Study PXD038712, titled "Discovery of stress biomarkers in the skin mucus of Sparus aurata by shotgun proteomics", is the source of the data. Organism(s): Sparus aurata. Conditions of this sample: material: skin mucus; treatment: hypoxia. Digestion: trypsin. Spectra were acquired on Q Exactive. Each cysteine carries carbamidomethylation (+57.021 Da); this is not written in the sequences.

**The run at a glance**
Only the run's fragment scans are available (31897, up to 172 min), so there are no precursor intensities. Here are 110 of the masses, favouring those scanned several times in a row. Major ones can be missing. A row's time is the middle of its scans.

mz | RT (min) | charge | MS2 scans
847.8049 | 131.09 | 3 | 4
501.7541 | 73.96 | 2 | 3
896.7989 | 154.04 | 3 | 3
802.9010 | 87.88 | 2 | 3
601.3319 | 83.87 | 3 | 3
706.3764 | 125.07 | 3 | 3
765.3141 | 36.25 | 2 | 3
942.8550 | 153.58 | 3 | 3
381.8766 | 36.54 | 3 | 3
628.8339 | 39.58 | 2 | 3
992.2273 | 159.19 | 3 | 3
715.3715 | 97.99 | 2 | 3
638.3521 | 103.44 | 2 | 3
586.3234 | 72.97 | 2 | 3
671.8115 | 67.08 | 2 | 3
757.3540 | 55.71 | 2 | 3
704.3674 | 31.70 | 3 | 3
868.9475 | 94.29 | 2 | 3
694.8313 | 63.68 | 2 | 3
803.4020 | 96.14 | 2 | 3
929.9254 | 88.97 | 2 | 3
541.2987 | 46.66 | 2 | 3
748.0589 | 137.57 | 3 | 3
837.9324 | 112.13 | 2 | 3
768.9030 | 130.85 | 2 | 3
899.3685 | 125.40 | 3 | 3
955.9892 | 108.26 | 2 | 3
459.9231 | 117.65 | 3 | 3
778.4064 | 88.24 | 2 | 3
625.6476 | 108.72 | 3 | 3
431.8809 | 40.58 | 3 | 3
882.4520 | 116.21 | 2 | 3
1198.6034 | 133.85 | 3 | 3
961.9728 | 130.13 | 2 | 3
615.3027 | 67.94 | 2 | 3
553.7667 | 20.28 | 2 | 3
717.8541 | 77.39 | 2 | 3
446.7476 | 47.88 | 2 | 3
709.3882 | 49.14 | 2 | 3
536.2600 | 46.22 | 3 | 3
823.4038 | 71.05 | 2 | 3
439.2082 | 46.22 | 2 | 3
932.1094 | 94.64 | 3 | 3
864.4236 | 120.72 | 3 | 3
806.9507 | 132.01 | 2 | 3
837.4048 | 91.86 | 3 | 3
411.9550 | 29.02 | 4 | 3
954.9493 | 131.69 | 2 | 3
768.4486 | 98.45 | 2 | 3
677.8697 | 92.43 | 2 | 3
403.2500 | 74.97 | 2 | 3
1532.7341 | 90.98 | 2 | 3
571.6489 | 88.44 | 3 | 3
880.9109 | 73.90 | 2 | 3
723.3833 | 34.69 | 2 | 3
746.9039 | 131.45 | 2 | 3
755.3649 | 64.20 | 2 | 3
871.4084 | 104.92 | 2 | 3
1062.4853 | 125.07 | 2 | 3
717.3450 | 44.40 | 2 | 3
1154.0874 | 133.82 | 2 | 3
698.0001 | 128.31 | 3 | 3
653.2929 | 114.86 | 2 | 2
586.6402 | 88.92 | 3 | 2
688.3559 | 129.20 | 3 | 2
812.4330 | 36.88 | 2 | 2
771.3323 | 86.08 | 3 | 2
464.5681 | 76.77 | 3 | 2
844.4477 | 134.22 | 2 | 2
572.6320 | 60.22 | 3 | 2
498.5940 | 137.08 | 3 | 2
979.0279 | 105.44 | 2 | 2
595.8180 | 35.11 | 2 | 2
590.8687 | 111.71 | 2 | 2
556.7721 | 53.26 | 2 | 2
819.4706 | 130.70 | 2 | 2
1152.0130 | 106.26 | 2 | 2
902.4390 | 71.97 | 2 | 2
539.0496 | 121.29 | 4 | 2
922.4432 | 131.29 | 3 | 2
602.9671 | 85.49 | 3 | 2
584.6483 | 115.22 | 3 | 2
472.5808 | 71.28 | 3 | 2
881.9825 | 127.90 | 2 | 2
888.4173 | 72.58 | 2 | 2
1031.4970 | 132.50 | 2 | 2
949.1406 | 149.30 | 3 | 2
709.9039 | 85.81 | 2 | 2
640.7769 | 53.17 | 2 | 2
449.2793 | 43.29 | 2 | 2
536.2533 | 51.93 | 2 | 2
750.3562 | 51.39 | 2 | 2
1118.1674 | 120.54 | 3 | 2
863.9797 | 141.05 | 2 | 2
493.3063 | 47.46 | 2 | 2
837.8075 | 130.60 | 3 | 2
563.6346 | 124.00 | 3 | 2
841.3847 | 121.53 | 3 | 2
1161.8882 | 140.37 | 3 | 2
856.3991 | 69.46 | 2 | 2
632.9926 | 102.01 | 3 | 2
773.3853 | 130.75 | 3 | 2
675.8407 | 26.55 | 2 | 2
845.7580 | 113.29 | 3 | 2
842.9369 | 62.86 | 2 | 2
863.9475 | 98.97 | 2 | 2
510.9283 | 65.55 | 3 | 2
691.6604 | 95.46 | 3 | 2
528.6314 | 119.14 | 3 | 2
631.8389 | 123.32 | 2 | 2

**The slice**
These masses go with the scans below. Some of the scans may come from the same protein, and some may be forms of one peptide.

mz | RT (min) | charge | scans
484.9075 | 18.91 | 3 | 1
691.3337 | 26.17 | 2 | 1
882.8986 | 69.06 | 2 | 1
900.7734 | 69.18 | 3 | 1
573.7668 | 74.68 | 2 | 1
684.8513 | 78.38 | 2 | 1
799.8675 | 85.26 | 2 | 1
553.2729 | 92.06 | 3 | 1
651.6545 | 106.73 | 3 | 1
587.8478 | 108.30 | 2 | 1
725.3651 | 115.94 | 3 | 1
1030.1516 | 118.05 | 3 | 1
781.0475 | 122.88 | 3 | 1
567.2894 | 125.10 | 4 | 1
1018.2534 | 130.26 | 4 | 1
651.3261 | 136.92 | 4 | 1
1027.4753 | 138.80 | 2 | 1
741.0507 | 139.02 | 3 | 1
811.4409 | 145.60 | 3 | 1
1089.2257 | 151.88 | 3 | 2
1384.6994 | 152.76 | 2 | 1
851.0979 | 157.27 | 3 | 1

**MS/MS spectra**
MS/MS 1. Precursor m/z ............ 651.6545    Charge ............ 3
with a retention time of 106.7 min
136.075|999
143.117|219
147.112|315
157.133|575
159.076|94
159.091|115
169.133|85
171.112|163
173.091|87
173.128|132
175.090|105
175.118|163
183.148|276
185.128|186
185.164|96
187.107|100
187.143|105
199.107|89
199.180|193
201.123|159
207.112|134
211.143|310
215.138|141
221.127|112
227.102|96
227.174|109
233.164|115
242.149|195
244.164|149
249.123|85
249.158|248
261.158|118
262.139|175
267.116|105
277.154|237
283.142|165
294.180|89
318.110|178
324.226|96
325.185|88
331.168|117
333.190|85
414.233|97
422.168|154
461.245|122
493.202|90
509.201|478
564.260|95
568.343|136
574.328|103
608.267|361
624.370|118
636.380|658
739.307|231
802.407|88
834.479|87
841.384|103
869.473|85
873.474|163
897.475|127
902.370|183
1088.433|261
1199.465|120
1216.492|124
Peak annotations: 136.08 Y immonium, 143.12 int. IG-CO, 147.11 y1, 157.13 a2, 171.11 int. IG, 173.09 int. AT, 183.15 int. PL-CO, 185.13 b2, 187.11 int. VS, 199.11 int. TP, 199.18 int. LI-CO, 211.14 int. PL, 227.17 int. LI, 242.15 b3, 262.14 y2, 324.23 int. PLI, 414.23 b5, 422.17 y3, 509.20 y4, 608.27 y5, 624.37 b7, 739.31 y6, 902.37 y7, 1088.43 y9, 1199.47 y10-NH3, 1216.49 y10
Peptide matches:
1. AIGATPLIQGEYMVSCDK (confidence 99%)
From: Cathepsin D (CTSDb, A0A024CHZ8)

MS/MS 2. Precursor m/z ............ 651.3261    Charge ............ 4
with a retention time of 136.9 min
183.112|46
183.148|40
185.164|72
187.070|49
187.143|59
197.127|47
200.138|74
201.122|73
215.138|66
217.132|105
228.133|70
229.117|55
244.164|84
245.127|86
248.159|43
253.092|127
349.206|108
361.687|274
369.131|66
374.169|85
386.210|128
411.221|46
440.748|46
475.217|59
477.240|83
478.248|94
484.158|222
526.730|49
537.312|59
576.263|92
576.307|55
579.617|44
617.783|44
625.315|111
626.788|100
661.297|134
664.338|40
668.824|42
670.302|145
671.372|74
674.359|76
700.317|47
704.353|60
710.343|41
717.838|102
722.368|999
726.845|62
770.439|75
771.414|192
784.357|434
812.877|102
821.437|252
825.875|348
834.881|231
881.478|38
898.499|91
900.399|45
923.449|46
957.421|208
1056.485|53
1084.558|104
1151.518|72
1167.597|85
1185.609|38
Peak annotations: 183.11 int. VT-H2O, 187.14 int. TI-CO, 197.13 int. VP, 201.12 int. VT, 215.14 int. TI, 217.13 int. PF-CO, 229.12 int. LD, 245.13 int. PF, 248.16 y2, 253.09 int. HD, 349.21 y3, 361.69 y6^2+, 369.13 b3, 374.17 int. PFE, 411.22 y7^2+, 475.22 int. PFET, 478.25 y4, 484.16 b4, 526.73 b9^2+, 576.26 b10^2+, 617.78 b11-H2O^2+, 625.32 y5, 626.79 b11^2+, 661.30 b12-H2O^2+, 670.30 b12^2+, 704.35 y6-H2O, 717.84 b13-H2O^2+, 722.37 y6, 726.85 b13^2+, 784.36 b14^2+, 821.44 y7, 825.88 b15-H2O^2+, 834.88 b15^2+, 1151.52 b10
Peptide matches:
1. ACHDPSDRLVTSLDTIVPFETTK (confidence 99%)
From: Propionyl-CoA carboxylase beta chain, mitochondrial (PCCB, A0A671WPX5)

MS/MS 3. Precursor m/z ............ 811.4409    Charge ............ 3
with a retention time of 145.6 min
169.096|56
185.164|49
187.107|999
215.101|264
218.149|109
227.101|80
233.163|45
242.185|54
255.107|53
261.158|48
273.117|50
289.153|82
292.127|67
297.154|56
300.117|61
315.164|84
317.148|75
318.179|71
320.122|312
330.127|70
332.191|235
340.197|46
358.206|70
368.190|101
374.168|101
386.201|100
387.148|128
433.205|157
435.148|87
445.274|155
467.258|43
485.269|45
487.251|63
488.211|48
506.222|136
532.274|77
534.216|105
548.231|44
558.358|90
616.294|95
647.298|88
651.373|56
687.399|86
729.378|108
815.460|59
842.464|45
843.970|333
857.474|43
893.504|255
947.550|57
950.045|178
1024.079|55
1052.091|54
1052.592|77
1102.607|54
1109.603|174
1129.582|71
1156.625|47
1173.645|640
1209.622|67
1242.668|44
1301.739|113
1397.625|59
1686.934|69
Peak annotations: 187.11 a2, 215.10 b2, 218.15 y2, 227.10 int. PE, 233.16 int. FL-CO, 242.19 int. LK, 261.16 int. FL, 273.12 int. GGAS, 315.16 y3-NH3, 318.18 int. GFL, 320.12 int. DGF, 330.13 b3, 332.19 y3, 374.17 int. PEF, 387.15 b4, 433.21 int. DGFL, 445.27 y4, 487.25 int. PEFI, 506.22 a5, 534.22 b5, 558.36 y5, 616.29 int. PEFIE, 647.30 b6, 651.37 y11^2+, 687.40 y6, 729.38 int. PEFIEI, 815.46 y15^2+, 843.97 y16^2+, 893.50 y17^2+, 947.55 y8, 950.05 y18^2+, 1052.09 y20^2+, 1052.59 y20^2+ 13C, 1109.60 y21^2+, 1156.63 y10-NH3, 1173.65 y10, 1301.74 y11, 1686.93 y16
Peptide matches:
1. DVDGFLVGGASLKPEFIEIINAK (confidence 99%)
From: Triosephosphate isomerase (TPI1, A0A671Y7U2)

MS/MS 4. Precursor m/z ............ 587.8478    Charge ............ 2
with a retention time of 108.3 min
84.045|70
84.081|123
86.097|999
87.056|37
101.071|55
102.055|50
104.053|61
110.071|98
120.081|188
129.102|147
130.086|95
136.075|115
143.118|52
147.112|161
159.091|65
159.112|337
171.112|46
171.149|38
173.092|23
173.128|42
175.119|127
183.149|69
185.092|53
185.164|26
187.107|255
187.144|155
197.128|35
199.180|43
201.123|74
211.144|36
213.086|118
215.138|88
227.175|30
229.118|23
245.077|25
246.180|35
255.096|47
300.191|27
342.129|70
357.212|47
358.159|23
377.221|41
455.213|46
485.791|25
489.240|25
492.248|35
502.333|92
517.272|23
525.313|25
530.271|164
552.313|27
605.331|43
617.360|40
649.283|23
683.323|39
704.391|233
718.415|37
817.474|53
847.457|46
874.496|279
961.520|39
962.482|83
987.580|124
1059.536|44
Peak annotations: nothing assigned
Peptide matches: no reliable match
Part of the spectrum fits: IPDEIIDMVK (2+), giving 147.11 y1, 211.14 b2, 246.18 y2, 377.22 y3, 455.21 b4, 492.25 y4, 605.33 y5, 718.42 y6, 847.46 y7, 962.48 y8, 1059.54 y9

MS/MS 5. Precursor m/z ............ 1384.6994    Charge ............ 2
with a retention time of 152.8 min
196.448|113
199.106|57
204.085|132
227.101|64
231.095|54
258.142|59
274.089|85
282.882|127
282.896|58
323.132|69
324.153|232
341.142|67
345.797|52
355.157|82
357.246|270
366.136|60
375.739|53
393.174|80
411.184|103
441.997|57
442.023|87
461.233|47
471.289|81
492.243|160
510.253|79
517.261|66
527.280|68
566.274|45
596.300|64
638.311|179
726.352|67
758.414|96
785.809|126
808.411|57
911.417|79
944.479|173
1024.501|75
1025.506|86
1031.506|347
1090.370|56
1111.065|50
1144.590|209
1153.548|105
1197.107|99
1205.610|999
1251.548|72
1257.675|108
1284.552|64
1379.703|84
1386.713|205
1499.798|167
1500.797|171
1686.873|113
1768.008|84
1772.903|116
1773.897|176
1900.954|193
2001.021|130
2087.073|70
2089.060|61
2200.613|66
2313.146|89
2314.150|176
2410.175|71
Peak annotations: 199.11 int. PE-CO, 227.10 int. PE, 231.10 b2, 258.14 int. LSG, 324.15 int. PPE, 341.14 b3-H2O, 357.25 y3, 411.18 int. PPES, 471.29 y4, 510.25 int. PPESV, 638.31 int. PPESVQ, 758.41 y6, 944.48 y8, 1031.51 y9, 1144.59 y10, 1197.11 y21-NH3^2+, 1205.61 y21^2+, 1251.55 b11-H2O, 1257.68 y11, 1386.71 y12, 1499.80 y13, 1500.80 y13 13C, 1772.90 y15, 1773.90 y15 13C, 1900.95 y16, 2087.07 y18, 2313.15 y20, 2314.15 y20 13C
Peptide matches:
1. ETQPPESVQSWIELLSGETWNPLK (confidence 99%)
From: Golgi phosphoprotein 3 (LOC115592890, A0A671UP43)

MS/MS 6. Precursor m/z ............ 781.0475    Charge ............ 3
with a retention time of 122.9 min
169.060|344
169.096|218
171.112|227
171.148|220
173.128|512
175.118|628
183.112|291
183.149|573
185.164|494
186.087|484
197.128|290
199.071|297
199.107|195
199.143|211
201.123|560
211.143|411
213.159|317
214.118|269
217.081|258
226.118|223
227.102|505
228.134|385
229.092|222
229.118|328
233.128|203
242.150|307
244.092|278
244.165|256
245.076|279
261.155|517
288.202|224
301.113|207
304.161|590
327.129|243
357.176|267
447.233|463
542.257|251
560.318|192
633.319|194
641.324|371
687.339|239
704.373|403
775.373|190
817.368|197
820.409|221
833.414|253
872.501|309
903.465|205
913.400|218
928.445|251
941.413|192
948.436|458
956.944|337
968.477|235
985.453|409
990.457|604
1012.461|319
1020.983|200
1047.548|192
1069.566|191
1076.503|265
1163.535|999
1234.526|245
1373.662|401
Peak annotations: 169.06 b2-NH3, 186.09 b2, 261.16 y2, 357.18 int. QDL, 447.23 y3, 542.26 b5, 560.32 y4, 641.32 b6, 687.34 y12^2+, 704.37 y6, 775.37 parent-NH3^3+, 833.41 y7, 948.44 y8, 968.48 b9, 1076.50 y9, 1163.54 y10, 1373.66 y12
Peptide matches:
1. GQQDLVVNNPLSQDEGSLWNK (confidence 90%)
From: TBC1 domain family member 5 (TBC1D5, A0A671XZN6)

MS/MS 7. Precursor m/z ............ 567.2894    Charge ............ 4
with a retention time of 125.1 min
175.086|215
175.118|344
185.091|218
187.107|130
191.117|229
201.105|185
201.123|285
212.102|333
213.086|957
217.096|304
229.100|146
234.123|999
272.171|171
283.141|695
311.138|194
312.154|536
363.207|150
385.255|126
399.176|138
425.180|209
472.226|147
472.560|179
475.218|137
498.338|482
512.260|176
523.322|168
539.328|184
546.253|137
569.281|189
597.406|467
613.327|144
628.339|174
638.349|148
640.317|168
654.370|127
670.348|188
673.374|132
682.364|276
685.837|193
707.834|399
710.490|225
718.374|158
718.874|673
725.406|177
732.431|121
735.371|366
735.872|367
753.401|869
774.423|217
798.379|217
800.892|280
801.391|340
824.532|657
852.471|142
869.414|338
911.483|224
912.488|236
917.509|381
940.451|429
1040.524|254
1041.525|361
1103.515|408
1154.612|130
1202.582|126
Peak annotations: 234.12 a3, 312.15 int. VPD, 399.18 b4, 472.23 y12^3+, 472.56 y12^3+ 13C, 475.22 int. PDVY, 512.26 b5, 523.32 y4, 546.25 int. PDVYA, 569.28 b6, 638.35 y5, 654.37 a7, 682.36 b7, 707.83 y12^2+, 725.41 a8, 753.40 b8, 798.38 y6, 852.47 b9, 869.41 y7, 940.45 y8, 1103.52 y9, 1202.58 y10
Peptide matches:
1. GFGHIGIAVPDVYAACDTFKK (confidence 99%)
From: Lactoylglutathione lyase (GLO1, A0A671U0Q2)

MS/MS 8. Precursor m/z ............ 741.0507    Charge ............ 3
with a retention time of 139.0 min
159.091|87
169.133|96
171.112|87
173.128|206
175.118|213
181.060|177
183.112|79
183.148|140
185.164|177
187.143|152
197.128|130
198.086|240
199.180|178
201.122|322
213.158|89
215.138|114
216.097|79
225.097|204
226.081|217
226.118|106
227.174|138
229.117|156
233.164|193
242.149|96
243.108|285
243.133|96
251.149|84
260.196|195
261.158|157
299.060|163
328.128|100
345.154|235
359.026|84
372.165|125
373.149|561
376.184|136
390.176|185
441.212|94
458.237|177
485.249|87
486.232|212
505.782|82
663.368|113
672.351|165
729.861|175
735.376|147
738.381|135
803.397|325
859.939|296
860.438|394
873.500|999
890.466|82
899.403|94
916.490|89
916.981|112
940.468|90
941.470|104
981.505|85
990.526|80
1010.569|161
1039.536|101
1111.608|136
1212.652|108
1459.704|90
Peak annotations: 187.14 int. LT-CO, 197.13 int. LT-H2O, 198.09 int. TN-H2O, 199.18 int. LL-CO, 215.14 int. LT, 216.10 int. TN, 225.10 b2-H2O, 226.08 b2-NH3, 227.17 int. LL, 233.16 int. FL-CO, 243.11 b2, 260.20 y2, 261.16 int. FL, 372.17 b3-H2O, 373.15 b3-NH3, 376.18 int. LFD, 390.18 b3, 485.25 b4-H2O, 486.23 b4-NH3, 505.78 y9^2+, 663.37 y6, 672.35 y12^2+, 729.86 y13^2+, 735.38 parent-NH3^3+, 803.40 y14^2+, 859.94 y15^2+, 860.44 y15^2+ 13C, 873.50 y8, 916.49 y16^2+, 981.51 y17-NH3^2+, 1111.61 y10, 1212.65 y11
Peptide matches:
1. QNFLLFDMTTHPLTNSTIK (confidence 99%)
From: Golgi phosphoprotein 3 (LOC115592890, A0A671UP43)

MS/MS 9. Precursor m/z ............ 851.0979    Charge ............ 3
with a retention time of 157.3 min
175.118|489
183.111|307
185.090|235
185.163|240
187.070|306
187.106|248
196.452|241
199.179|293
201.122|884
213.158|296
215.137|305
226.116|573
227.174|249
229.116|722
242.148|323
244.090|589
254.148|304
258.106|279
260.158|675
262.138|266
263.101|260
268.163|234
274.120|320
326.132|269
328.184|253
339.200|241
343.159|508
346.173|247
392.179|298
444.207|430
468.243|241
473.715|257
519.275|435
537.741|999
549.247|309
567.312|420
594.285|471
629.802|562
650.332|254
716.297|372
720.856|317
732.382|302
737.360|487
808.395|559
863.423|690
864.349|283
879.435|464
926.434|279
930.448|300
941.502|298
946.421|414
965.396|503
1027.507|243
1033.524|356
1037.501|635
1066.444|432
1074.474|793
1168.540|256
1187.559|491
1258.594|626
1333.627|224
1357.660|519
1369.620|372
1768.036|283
Peak annotations: 187.07 b2, 242.15 y2-H2O, 260.16 y2, 328.18 int. DVL, 343.16 int. VQD, 346.17 int. PTF, 392.18 int. LYD, 444.21 int. TVQD, 473.72 b8^2+, 537.74 b9^2+, 594.29 b10^2+, 629.80 b11^2+, 720.86 b13-H2O^2+, 732.38 y6-H2O, 946.42 b8, 1074.47 b9, 1187.56 b10, 1258.59 b11, 1357.66 b12
Peptide matches:
1. ADERPTFEQLAVTVQDVLYDLQ via the M+1 peak (confidence 90%)
From: Tyrosine-protein kinase (BTK, A0A671X8D5)

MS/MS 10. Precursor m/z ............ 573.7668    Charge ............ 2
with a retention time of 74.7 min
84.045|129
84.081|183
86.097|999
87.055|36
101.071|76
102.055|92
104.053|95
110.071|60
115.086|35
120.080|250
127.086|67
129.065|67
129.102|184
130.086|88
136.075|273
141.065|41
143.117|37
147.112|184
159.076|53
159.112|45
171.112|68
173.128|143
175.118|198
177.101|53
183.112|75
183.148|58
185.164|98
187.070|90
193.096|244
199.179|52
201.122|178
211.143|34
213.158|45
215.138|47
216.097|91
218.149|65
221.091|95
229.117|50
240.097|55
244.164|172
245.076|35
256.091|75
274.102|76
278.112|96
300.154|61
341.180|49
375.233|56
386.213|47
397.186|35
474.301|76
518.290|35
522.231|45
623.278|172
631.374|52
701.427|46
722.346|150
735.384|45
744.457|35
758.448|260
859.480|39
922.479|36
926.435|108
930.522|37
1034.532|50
Peak annotations: 104.05 M immonium, 120.08 F immonium, 136.08 Y immonium, 175.12 y1, 193.10 a2, 221.09 b2, 278.11 b3, 522.23 y4, 623.28 y5, 722.35 y6, 926.44 y8
Peptide matches:
1. GYGFVTMTDR (confidence 99%)
From: RNA-binding protein 38 (RBM38, A0A671TMD7)
Probably co-isolated: ADSIGNLVTVR (2+), giving 187.07 b2, 274.10 b3, 375.23 y3, 474.30 y4, 701.43 y6, 758.45 y7

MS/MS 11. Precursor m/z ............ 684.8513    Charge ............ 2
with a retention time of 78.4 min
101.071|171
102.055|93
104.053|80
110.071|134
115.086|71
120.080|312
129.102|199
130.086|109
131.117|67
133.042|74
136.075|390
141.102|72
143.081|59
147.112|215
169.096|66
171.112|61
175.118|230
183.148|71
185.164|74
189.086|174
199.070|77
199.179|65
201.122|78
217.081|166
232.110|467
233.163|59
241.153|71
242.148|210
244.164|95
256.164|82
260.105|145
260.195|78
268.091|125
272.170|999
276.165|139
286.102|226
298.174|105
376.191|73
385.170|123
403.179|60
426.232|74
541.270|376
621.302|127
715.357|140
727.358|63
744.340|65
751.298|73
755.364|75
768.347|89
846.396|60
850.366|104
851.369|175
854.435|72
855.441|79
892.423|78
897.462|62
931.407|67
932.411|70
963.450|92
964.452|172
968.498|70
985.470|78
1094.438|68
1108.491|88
Peak annotations: 101.07 Q immonium, 104.05 M immonium, 115.09 a2, 143.08 b2, 175.12 y1, 256.16 b3, 272.17 y2, 541.27 y5, 755.36 y7, 854.44 y8, 855.44 y8 13C, 985.47 y9
Peptide matches:
1. AALQMVVDPGDPR (confidence 99%)
From: non-specific serine/threonine protein kinase (pak4, A0A671WM65)
Probably co-isolated: DTSVIVEMDNSR (2+), giving 217.08 b2, 376.19 y3, 403.18 b4, 751.30 y6, 850.37 y7, 963.45 y8

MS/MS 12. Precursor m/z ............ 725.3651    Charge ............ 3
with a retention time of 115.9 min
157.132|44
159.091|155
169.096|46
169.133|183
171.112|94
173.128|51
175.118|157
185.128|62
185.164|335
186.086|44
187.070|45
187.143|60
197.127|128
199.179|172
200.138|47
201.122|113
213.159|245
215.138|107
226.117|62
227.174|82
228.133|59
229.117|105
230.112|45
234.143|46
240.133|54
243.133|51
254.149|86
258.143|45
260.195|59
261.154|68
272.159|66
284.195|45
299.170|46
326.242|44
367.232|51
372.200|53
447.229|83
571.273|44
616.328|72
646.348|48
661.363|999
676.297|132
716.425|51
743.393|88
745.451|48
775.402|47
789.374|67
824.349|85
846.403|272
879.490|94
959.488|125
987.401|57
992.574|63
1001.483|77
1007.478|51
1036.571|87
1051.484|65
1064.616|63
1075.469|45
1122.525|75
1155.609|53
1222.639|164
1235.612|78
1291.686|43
Peak annotations: 175.12 y1, 447.23 y5, 676.30 y7, 789.37 y8, 846.40 y9, 959.49 y10, 1155.61 y12
Peptide matches:
1. IMDQAMTVGAPVIGLNDSGGAR via the M+1 peak (confidence 90%)
From: Propionyl-CoA carboxylase beta chain, mitochondrial (PCCB, A0A671WPX5)

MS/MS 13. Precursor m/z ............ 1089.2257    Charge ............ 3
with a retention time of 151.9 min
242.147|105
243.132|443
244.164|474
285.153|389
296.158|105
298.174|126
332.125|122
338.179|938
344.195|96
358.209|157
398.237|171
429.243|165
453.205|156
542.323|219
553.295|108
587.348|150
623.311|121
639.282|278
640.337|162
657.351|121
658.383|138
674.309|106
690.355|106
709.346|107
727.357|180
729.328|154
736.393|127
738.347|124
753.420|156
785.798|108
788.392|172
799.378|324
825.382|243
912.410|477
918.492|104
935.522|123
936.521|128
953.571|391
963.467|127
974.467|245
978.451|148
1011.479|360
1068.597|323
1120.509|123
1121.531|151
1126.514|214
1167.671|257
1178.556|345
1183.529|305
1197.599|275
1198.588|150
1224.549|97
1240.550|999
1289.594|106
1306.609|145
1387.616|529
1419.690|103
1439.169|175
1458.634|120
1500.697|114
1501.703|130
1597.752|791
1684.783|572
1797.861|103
Peak annotations: 242.15 int. QL, 285.15 b3, 298.17 int. ISP, 338.18 y2, 358.21 int. PLF, 398.24 b4, 453.21 y3, 623.31 b6-NH3, 639.28 y4, 640.34 b6, 736.39 b7-NH3, 738.35 y5, 753.42 b7, 799.38 y14^2+, 825.38 y6, 912.41 y7, 935.52 b9-H2O, 936.52 b9-H2O 13C, 1011.48 y8, 1126.51 y9, 1183.53 y10, 1197.60 b11, 1240.55 y11, 1387.62 y12, 1500.70 y13, 1501.70 y13 13C, 1597.75 y14, 1684.78 y15, 1797.86 y16
Peptide matches:
1. NVALNQLTVEDLSAISPLFGGDVSSVWDYR (confidence 90%)
From: Argininosuccinate lyase (ASL, A0A671W5Y1)

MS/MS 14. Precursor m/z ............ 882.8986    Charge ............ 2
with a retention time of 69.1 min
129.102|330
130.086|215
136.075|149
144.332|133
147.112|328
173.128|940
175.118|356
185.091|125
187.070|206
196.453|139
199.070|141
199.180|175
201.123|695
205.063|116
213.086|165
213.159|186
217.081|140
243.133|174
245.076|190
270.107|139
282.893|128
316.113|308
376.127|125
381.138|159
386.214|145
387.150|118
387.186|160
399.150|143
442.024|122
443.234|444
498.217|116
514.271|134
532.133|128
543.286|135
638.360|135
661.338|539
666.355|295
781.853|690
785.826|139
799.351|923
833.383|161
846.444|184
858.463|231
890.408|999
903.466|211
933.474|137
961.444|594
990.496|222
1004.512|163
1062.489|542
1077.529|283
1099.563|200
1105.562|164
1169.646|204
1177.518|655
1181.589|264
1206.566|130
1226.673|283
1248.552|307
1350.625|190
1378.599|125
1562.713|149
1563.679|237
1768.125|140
Peak annotations: 175.12 y1, 185.09 b2-H2O, 443.23 y8-H2O^2+, 781.85 y15^2+, 846.44 y7, 903.47 y8, 990.50 y9, 1077.53 y10, 1206.57 y11, 1350.63 y13, 1562.71 y15
Peptide matches:
1. TTPDGSESSGPLTSSWR (confidence 90%)
From: Calmodulin regulated spectrin-associated protein 1b (CAMSAP1, A0A671XZ09)
Probably co-isolated: SIADEADTAGGDFAGPNR (2+), giving 201.12 b2, 386.21 y3, 387.19 b4, 514.27 y5, 661.34 y6, 833.38 y8, 890.41 y9, 961.44 y10, 1062.49 y11, 1177.52 y12, 1248.55 y13

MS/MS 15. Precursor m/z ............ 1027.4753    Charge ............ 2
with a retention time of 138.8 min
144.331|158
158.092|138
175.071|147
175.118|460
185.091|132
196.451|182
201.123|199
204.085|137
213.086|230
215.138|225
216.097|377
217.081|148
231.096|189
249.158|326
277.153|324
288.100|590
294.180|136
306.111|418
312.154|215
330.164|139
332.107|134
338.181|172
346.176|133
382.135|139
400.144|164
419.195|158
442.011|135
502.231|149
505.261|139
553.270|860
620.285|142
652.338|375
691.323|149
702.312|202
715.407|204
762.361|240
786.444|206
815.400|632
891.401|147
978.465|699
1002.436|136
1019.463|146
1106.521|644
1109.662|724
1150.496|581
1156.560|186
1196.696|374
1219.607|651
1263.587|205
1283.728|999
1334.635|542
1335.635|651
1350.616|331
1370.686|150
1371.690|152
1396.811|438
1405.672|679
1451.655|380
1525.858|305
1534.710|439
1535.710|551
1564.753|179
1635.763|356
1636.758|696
Peak annotations: 158.09 y1-NH3, 175.07 b2, 175.12 y1, 213.09 int. TE-H2O, 215.14 int. LT, 216.10 int. SQ, 231.10 int. TE, 288.10 b3-H2O, 306.11 b3, 338.18 y2, 346.18 int. MLT, 419.20 b4, 502.23 b5-H2O, 553.27 y4, 652.34 y5, 702.31 b7-H2O, 815.40 y6, 978.47 y7, 1106.52 y8, 1219.61 y9, 1334.64 y10, 1335.64 y10 13C, 1405.67 y11, 1534.71 y12, 1535.71 y12 13C, 1635.76 y13, 1636.76 y13 13C
Peptide matches:
1. SSMLTEADLQYYVSQYR (confidence 90%)
From: Epoxide hydrolase 2, cytoplasmic (LOC115577027, A0A671Z0Y3)

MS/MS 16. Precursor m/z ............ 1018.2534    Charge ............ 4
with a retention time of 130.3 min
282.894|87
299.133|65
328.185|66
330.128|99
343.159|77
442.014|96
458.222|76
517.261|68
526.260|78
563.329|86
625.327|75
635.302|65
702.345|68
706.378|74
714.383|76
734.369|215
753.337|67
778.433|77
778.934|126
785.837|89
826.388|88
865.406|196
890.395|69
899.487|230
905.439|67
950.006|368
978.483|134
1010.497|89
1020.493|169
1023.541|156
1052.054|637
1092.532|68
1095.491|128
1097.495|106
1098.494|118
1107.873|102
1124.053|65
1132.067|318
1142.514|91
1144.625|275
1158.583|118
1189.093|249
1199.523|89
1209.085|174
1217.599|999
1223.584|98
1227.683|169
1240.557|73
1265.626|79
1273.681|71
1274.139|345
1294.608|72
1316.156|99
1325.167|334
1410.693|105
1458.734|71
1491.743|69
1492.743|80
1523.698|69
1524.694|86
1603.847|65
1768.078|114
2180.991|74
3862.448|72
Peak annotations: 330.13 int. DDV, 343.16 int. LND, 458.22 int. KDDV, 563.33 y5, 635.30 b5, 706.38 a6, 734.37 b6, 753.34 b13-H2O^2+, 778.43 y15^2+, 778.93 y15^2+ 13C, 865.41 b7, 899.49 y17^2+, 950.01 y18^2+, 978.48 b8, 1023.54 y19^2+, 1052.05 y20^2+, 1092.53 b9, 1132.07 y21^2+, 1189.09 y22^2+, 1209.09 y23-NH3^2+, 1217.60 y23^2+, 1227.68 y12, 1265.63 y24-NH3^2+, 1274.14 y24^2+, 1294.61 b11, 1316.16 y25-NH3^2+, 1523.70 b13, 1524.69 b13 13C
Peptide matches:
1. LYKDDVMLNDSQTLGNCGFTNQTARPQAPATVGLAFR (confidence 90%)
From: Elongin-B (elob, A0A671YFT1)

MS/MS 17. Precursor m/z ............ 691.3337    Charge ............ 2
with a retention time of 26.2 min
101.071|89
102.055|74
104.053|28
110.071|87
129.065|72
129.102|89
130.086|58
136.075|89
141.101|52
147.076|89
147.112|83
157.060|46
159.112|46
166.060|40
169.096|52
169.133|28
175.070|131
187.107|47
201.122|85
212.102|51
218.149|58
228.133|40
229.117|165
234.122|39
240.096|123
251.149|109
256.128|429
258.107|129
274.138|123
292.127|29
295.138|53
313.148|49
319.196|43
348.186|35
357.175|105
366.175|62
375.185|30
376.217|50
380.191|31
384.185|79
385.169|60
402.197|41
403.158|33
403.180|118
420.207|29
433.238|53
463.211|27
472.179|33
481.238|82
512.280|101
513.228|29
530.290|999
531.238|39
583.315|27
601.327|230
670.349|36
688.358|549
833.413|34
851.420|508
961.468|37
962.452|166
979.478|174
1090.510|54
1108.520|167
Peak annotations: 101.07 Q immonium, 102.06 E immonium, 129.10 y1-H2O, 130.09 y1-NH3, 136.08 Y immonium, 141.10 int. AP-CO, 147.08 a2, 147.11 y1, 157.06 b2-H2O, 159.11 int. SV-CO, 169.10 int. AP, 175.07 b2, 187.11 int. SV, 201.12 y2-NH3, 212.10 int. PGG, 218.15 y2, 229.12 int. VE, 240.10 int. EQ-H2O, 256.13 b3-H2O, 258.11 int. EQ, 274.14 b3, 292.13 int. QY, 313.15 int. SAPG, 319.20 y3, 357.18 int. VEQ, 375.19 a4, 376.22 y4, 384.19 int. PGGTA, 385.17 b4-H2O, 403.18 b4, 433.24 y5, 481.24 y10-H2O^2+, 512.28 y6-H2O, 513.23 b5-H2O, 530.29 y6, 531.24 b5, 583.32 y7-H2O, 601.33 y7, 670.35 y8-H2O, 688.36 y8, 833.41 y9-H2O, 851.42 y9, 961.47 y10-H2O, 962.45 y10-NH3, 979.48 y10, 1090.51 y11-H2O, 1108.52 y11
Peptide matches:
1. SSVEQYSAPGGTAK (confidence 99%)
From: Argininosuccinate lyase (ASL, A0A671W5Y1)

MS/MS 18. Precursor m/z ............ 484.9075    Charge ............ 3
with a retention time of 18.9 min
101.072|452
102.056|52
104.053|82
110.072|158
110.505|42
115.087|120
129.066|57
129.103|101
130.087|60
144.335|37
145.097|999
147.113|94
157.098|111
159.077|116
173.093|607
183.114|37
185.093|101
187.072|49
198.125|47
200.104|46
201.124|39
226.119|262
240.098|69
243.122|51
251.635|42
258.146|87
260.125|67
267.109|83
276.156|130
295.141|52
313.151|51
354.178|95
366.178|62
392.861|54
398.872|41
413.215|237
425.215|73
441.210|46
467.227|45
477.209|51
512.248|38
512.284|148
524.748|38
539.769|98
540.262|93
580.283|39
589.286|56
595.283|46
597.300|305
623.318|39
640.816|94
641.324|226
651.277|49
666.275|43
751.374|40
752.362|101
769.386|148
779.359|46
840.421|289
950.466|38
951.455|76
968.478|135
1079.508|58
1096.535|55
Peak annotations: 101.07 Q immonium, 102.06 E immonium, 110.07 H immonium, 129.10 y1-H2O, 130.09 y1-NH3, 145.10 a2, 147.11 y1, 157.10 int. SP-CO, 159.08 int. AS, 173.09 b2, 185.09 int. SP, 198.13 int. PQ-CO, 200.10 int. QA, 226.12 int. PQ, 258.15 y2-H2O, 260.13 b3, 267.11 int. HE, 276.16 y2, 295.14 int. SPQ-H2O, 313.15 int. SPQ, 354.18 int. PQQ, 366.18 int. EVH, 413.22 y3, 425.22 int. PQQA, 441.21 int. SPQQ, 467.23 b5-H2O, 512.28 y4, 539.77 y9-H2O^2+, 540.26 y9-NH3^2+, 580.28 b11-H2O^2+, 589.29 b11^2+, 595.28 b6-H2O, 597.30 y10^2+, 623.32 y5-H2O, 640.82 y11^2+, 641.32 y5, 751.37 y6-H2O, 752.36 y6-NH3, 769.39 y6, 840.42 y7, 950.47 y8-H2O, 951.46 y8-NH3, 968.48 y8, 1079.51 y9-NH3, 1096.54 y9
Peptide matches:
1. TASPQQAQEVHEK (confidence 99%)
From: Triosephosphate isomerase (TPI1, A0A671Y7U2)

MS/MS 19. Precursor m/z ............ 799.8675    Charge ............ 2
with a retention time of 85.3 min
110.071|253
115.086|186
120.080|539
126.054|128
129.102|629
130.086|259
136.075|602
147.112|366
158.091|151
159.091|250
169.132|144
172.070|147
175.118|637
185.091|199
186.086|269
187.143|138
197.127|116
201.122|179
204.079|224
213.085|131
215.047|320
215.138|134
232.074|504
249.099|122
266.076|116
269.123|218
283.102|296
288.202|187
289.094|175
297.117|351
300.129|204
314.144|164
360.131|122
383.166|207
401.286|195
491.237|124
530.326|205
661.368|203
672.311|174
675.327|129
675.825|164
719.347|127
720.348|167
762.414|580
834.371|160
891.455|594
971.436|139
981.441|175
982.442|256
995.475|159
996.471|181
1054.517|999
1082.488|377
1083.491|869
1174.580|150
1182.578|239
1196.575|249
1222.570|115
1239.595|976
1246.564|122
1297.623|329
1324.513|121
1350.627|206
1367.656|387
Peak annotations: 136.08 Y immonium, 158.09 y1-NH3, 175.12 y1, 186.09 int. QG, 204.08 a2, 232.07 b2, 288.20 y2, 289.09 int. CQ, 314.14 int. QGQ, 360.13 b3, 401.29 y3, 530.33 y4, 661.37 y5, 675.33 y11-H2O^2+, 675.83 y11-H2O^2+ 13C, 762.41 y6, 891.46 y7, 1054.52 y8, 1182.58 y9, 1222.57 y10-NH3, 1239.60 y10, 1350.63 y11-NH3, 1367.66 y11
Peptide matches:
1. ACQGQYETMELLR (confidence 99%)
From: TBC1 domain family member 10A (TBC1D10A, A0A671UP66)

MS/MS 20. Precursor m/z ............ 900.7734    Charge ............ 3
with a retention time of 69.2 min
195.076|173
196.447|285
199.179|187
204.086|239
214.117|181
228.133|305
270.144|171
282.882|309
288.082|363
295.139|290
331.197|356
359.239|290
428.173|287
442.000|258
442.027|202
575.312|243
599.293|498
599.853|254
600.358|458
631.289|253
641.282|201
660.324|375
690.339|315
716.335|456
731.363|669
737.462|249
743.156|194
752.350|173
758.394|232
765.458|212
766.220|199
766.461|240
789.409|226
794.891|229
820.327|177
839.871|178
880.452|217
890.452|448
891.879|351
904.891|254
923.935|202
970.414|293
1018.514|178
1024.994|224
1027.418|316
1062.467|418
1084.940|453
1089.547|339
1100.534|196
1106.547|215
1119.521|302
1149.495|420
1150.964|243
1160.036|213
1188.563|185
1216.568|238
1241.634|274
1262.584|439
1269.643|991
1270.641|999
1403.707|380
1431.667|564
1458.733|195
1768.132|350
Peak annotations: 214.12 y4-H2O^2+, 331.20 y3, 428.17 int. NSEP, 660.32 y6, 716.34 y14^2+, 731.36 y7, 737.46 a7, 765.46 b7, 1119.52 y11, 1241.63 a12, 1269.64 b12, 1270.64 b12 13C, 1431.67 y14
Peptide matches:
1. DRLGPLLSSNSEPSQDSSVASQNPSK (confidence 60%)
From: RNA binding motif protein 26 (RBM26, A0A671XUX3), if the peptide is right

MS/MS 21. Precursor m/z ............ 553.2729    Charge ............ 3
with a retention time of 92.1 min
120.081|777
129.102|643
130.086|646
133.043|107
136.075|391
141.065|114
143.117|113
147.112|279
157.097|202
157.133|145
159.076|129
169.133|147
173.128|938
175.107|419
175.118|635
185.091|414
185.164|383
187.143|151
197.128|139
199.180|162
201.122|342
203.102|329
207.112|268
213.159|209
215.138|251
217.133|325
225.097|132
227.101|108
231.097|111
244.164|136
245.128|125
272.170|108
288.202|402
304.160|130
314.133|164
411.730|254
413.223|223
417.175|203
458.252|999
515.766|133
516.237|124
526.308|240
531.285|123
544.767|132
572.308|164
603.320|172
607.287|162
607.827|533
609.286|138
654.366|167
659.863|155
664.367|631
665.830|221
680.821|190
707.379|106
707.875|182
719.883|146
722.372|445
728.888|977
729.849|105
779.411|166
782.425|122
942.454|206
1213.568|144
Peak annotations: 120.08 F immonium, 133.04 C(cam) immonium, 173.13 a2, 175.12 y1, 201.12 b2, 413.22 y3, 417.18 int. PFGD, 526.31 y4, 607.29 y10^2+, 654.37 y5, 680.82 y11^2+, 782.43 y6, 942.45 y7, 1213.57 y10
Peptide matches:
1. SLPFGDVCQQLTHR (confidence 99%)
From: X-ray repair cross-complementing protein 5 (XRCC5, A0A671Z2U8)

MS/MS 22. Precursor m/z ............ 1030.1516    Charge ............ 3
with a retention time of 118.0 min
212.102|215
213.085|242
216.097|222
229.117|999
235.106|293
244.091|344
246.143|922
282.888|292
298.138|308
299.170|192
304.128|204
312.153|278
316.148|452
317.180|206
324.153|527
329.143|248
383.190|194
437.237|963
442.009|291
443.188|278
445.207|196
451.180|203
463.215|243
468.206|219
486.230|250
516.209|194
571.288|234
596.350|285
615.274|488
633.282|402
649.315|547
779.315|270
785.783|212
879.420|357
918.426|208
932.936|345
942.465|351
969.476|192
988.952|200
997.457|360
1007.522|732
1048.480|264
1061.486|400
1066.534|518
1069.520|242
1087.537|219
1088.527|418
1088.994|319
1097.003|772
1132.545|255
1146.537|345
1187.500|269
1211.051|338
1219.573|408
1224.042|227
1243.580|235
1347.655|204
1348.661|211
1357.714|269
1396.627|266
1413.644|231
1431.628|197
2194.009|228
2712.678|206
Peak annotations: 229.12 b2, 246.14 y2, 298.14 b3-H2O, 299.17 y3-H2O, 312.15 int. PDV, 316.15 b3, 317.18 y3, 324.15 int. PPE, 329.14 int. EQA, 383.19 int. STPP, 437.24 int. PPEL, 443.19 int. ANEQ, 445.21 b4-H2O, 451.18 int. ESFS, 463.22 b4, 571.29 int. PDVMK, 633.28 b6-H2O, 649.32 int. PPELPD, 1069.52 b10-H2O, 1211.05 y23-NH3^2+, 1219.57 y23^2+, 1431.63 y14
Peptide matches:
1. VESFSTPPELPDVMKPQDSGSTANEQAVQ (confidence 90%)
From: Elongin-B (elob, A0A671YFT1)

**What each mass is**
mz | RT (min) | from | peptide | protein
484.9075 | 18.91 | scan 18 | TASPQQAQEVHEK | TPI1
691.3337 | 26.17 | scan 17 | SSVEQYSAPGGTAK | ASL
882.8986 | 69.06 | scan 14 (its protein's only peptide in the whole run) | TTPDGSESSGPLTSSWR | CAMSAP1 (rests on one peptide)
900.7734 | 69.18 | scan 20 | DRLGPLLSSNSEPSQDSSVASQNPSK (uncertain) | RBM26, if the peptide is right
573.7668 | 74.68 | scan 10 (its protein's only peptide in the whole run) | GYGFVTMTDR | RBM38 (rests on one peptide)
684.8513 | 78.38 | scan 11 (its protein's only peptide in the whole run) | AALQMVVDPGDPR | pak4 (rests on one peptide)
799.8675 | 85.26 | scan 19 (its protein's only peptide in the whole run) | ACQGQYETMELLR | TBC1D10A (rests on one peptide)
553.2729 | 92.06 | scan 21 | SLPFGDVCQQLTHR | XRCC5
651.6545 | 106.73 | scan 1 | AIGATPLIQGEYMVSCDK | CTSDb
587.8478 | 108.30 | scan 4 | no label | -
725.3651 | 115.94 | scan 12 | IMDQAMTVGAPVIGLNDSGGAR via the M+1 peak | PCCB
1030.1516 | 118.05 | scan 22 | VESFSTPPELPDVMKPQDSGSTANEQAVQ | elob
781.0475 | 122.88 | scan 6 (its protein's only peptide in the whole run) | GQQDLVVNNPLSQDEGSLWNK | TBC1D5 (rests on one peptide)
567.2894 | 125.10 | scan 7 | GFGHIGIAVPDVYAACDTFKK | GLO1
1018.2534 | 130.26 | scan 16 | LYKDDVMLNDSQTLGNCGFTNQTARPQAPATVGLAFR | elob
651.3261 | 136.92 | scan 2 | ACHDPSDRLVTSLDTIVPFETTK | PCCB
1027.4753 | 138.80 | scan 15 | SSMLTEADLQYYVSQYR | Epoxide hydrolase 2, cytoplasmic (A0A671Z0Y3)
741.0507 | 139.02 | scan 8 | QNFLLFDMTTHPLTNSTIK | Golgi phosphoprotein 3 (A0A671UP43)
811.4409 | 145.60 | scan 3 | DVDGFLVGGASLKPEFIEIINAK | TPI1
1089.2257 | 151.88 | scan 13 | NVALNQLTVEDLSAISPLFGGDVSSVWDYR | ASL
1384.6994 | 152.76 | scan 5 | ETQPPESVQSWIELLSGETWNPLK | Golgi phosphoprotein 3 (A0A671UP43)
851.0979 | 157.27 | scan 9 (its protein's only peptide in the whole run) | ADERPTFEQLAVTVQDVLYDLQ via the M+1 peak | BTK (rests on one peptide)

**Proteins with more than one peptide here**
- Scans 2 and 12: 2 peptides of Propionyl-CoA carboxylase beta chain, mitochondrial (PCCB, A0A671WPX5). These scans cover residues 181-202 and 327-349 of its 576 residues.
- Scans 3 and 18: 2 peptides of Triosephosphate isomerase (TPI1, A0A671Y7U2). These scans cover residues 165-177 and 215-237 of its 238 residues.
- Scans 5 and 8: 2 peptides of Golgi phosphoprotein 3 (LOC115592890, A0A671UP43). These scans cover residues 137-160 and 187-205 of its 293 residues.
- Scans 13 and 17: 2 peptides of Argininosuccinate lyase (ASL, A0A671W5Y1). These scans cover residues 467-510 of its 529 residues.
- Scans 16 and 22: 2 peptides of Elongin-B (elob, A0A671YFT1). These scans cover residues 39-75 and 86-114 of its 114 residues.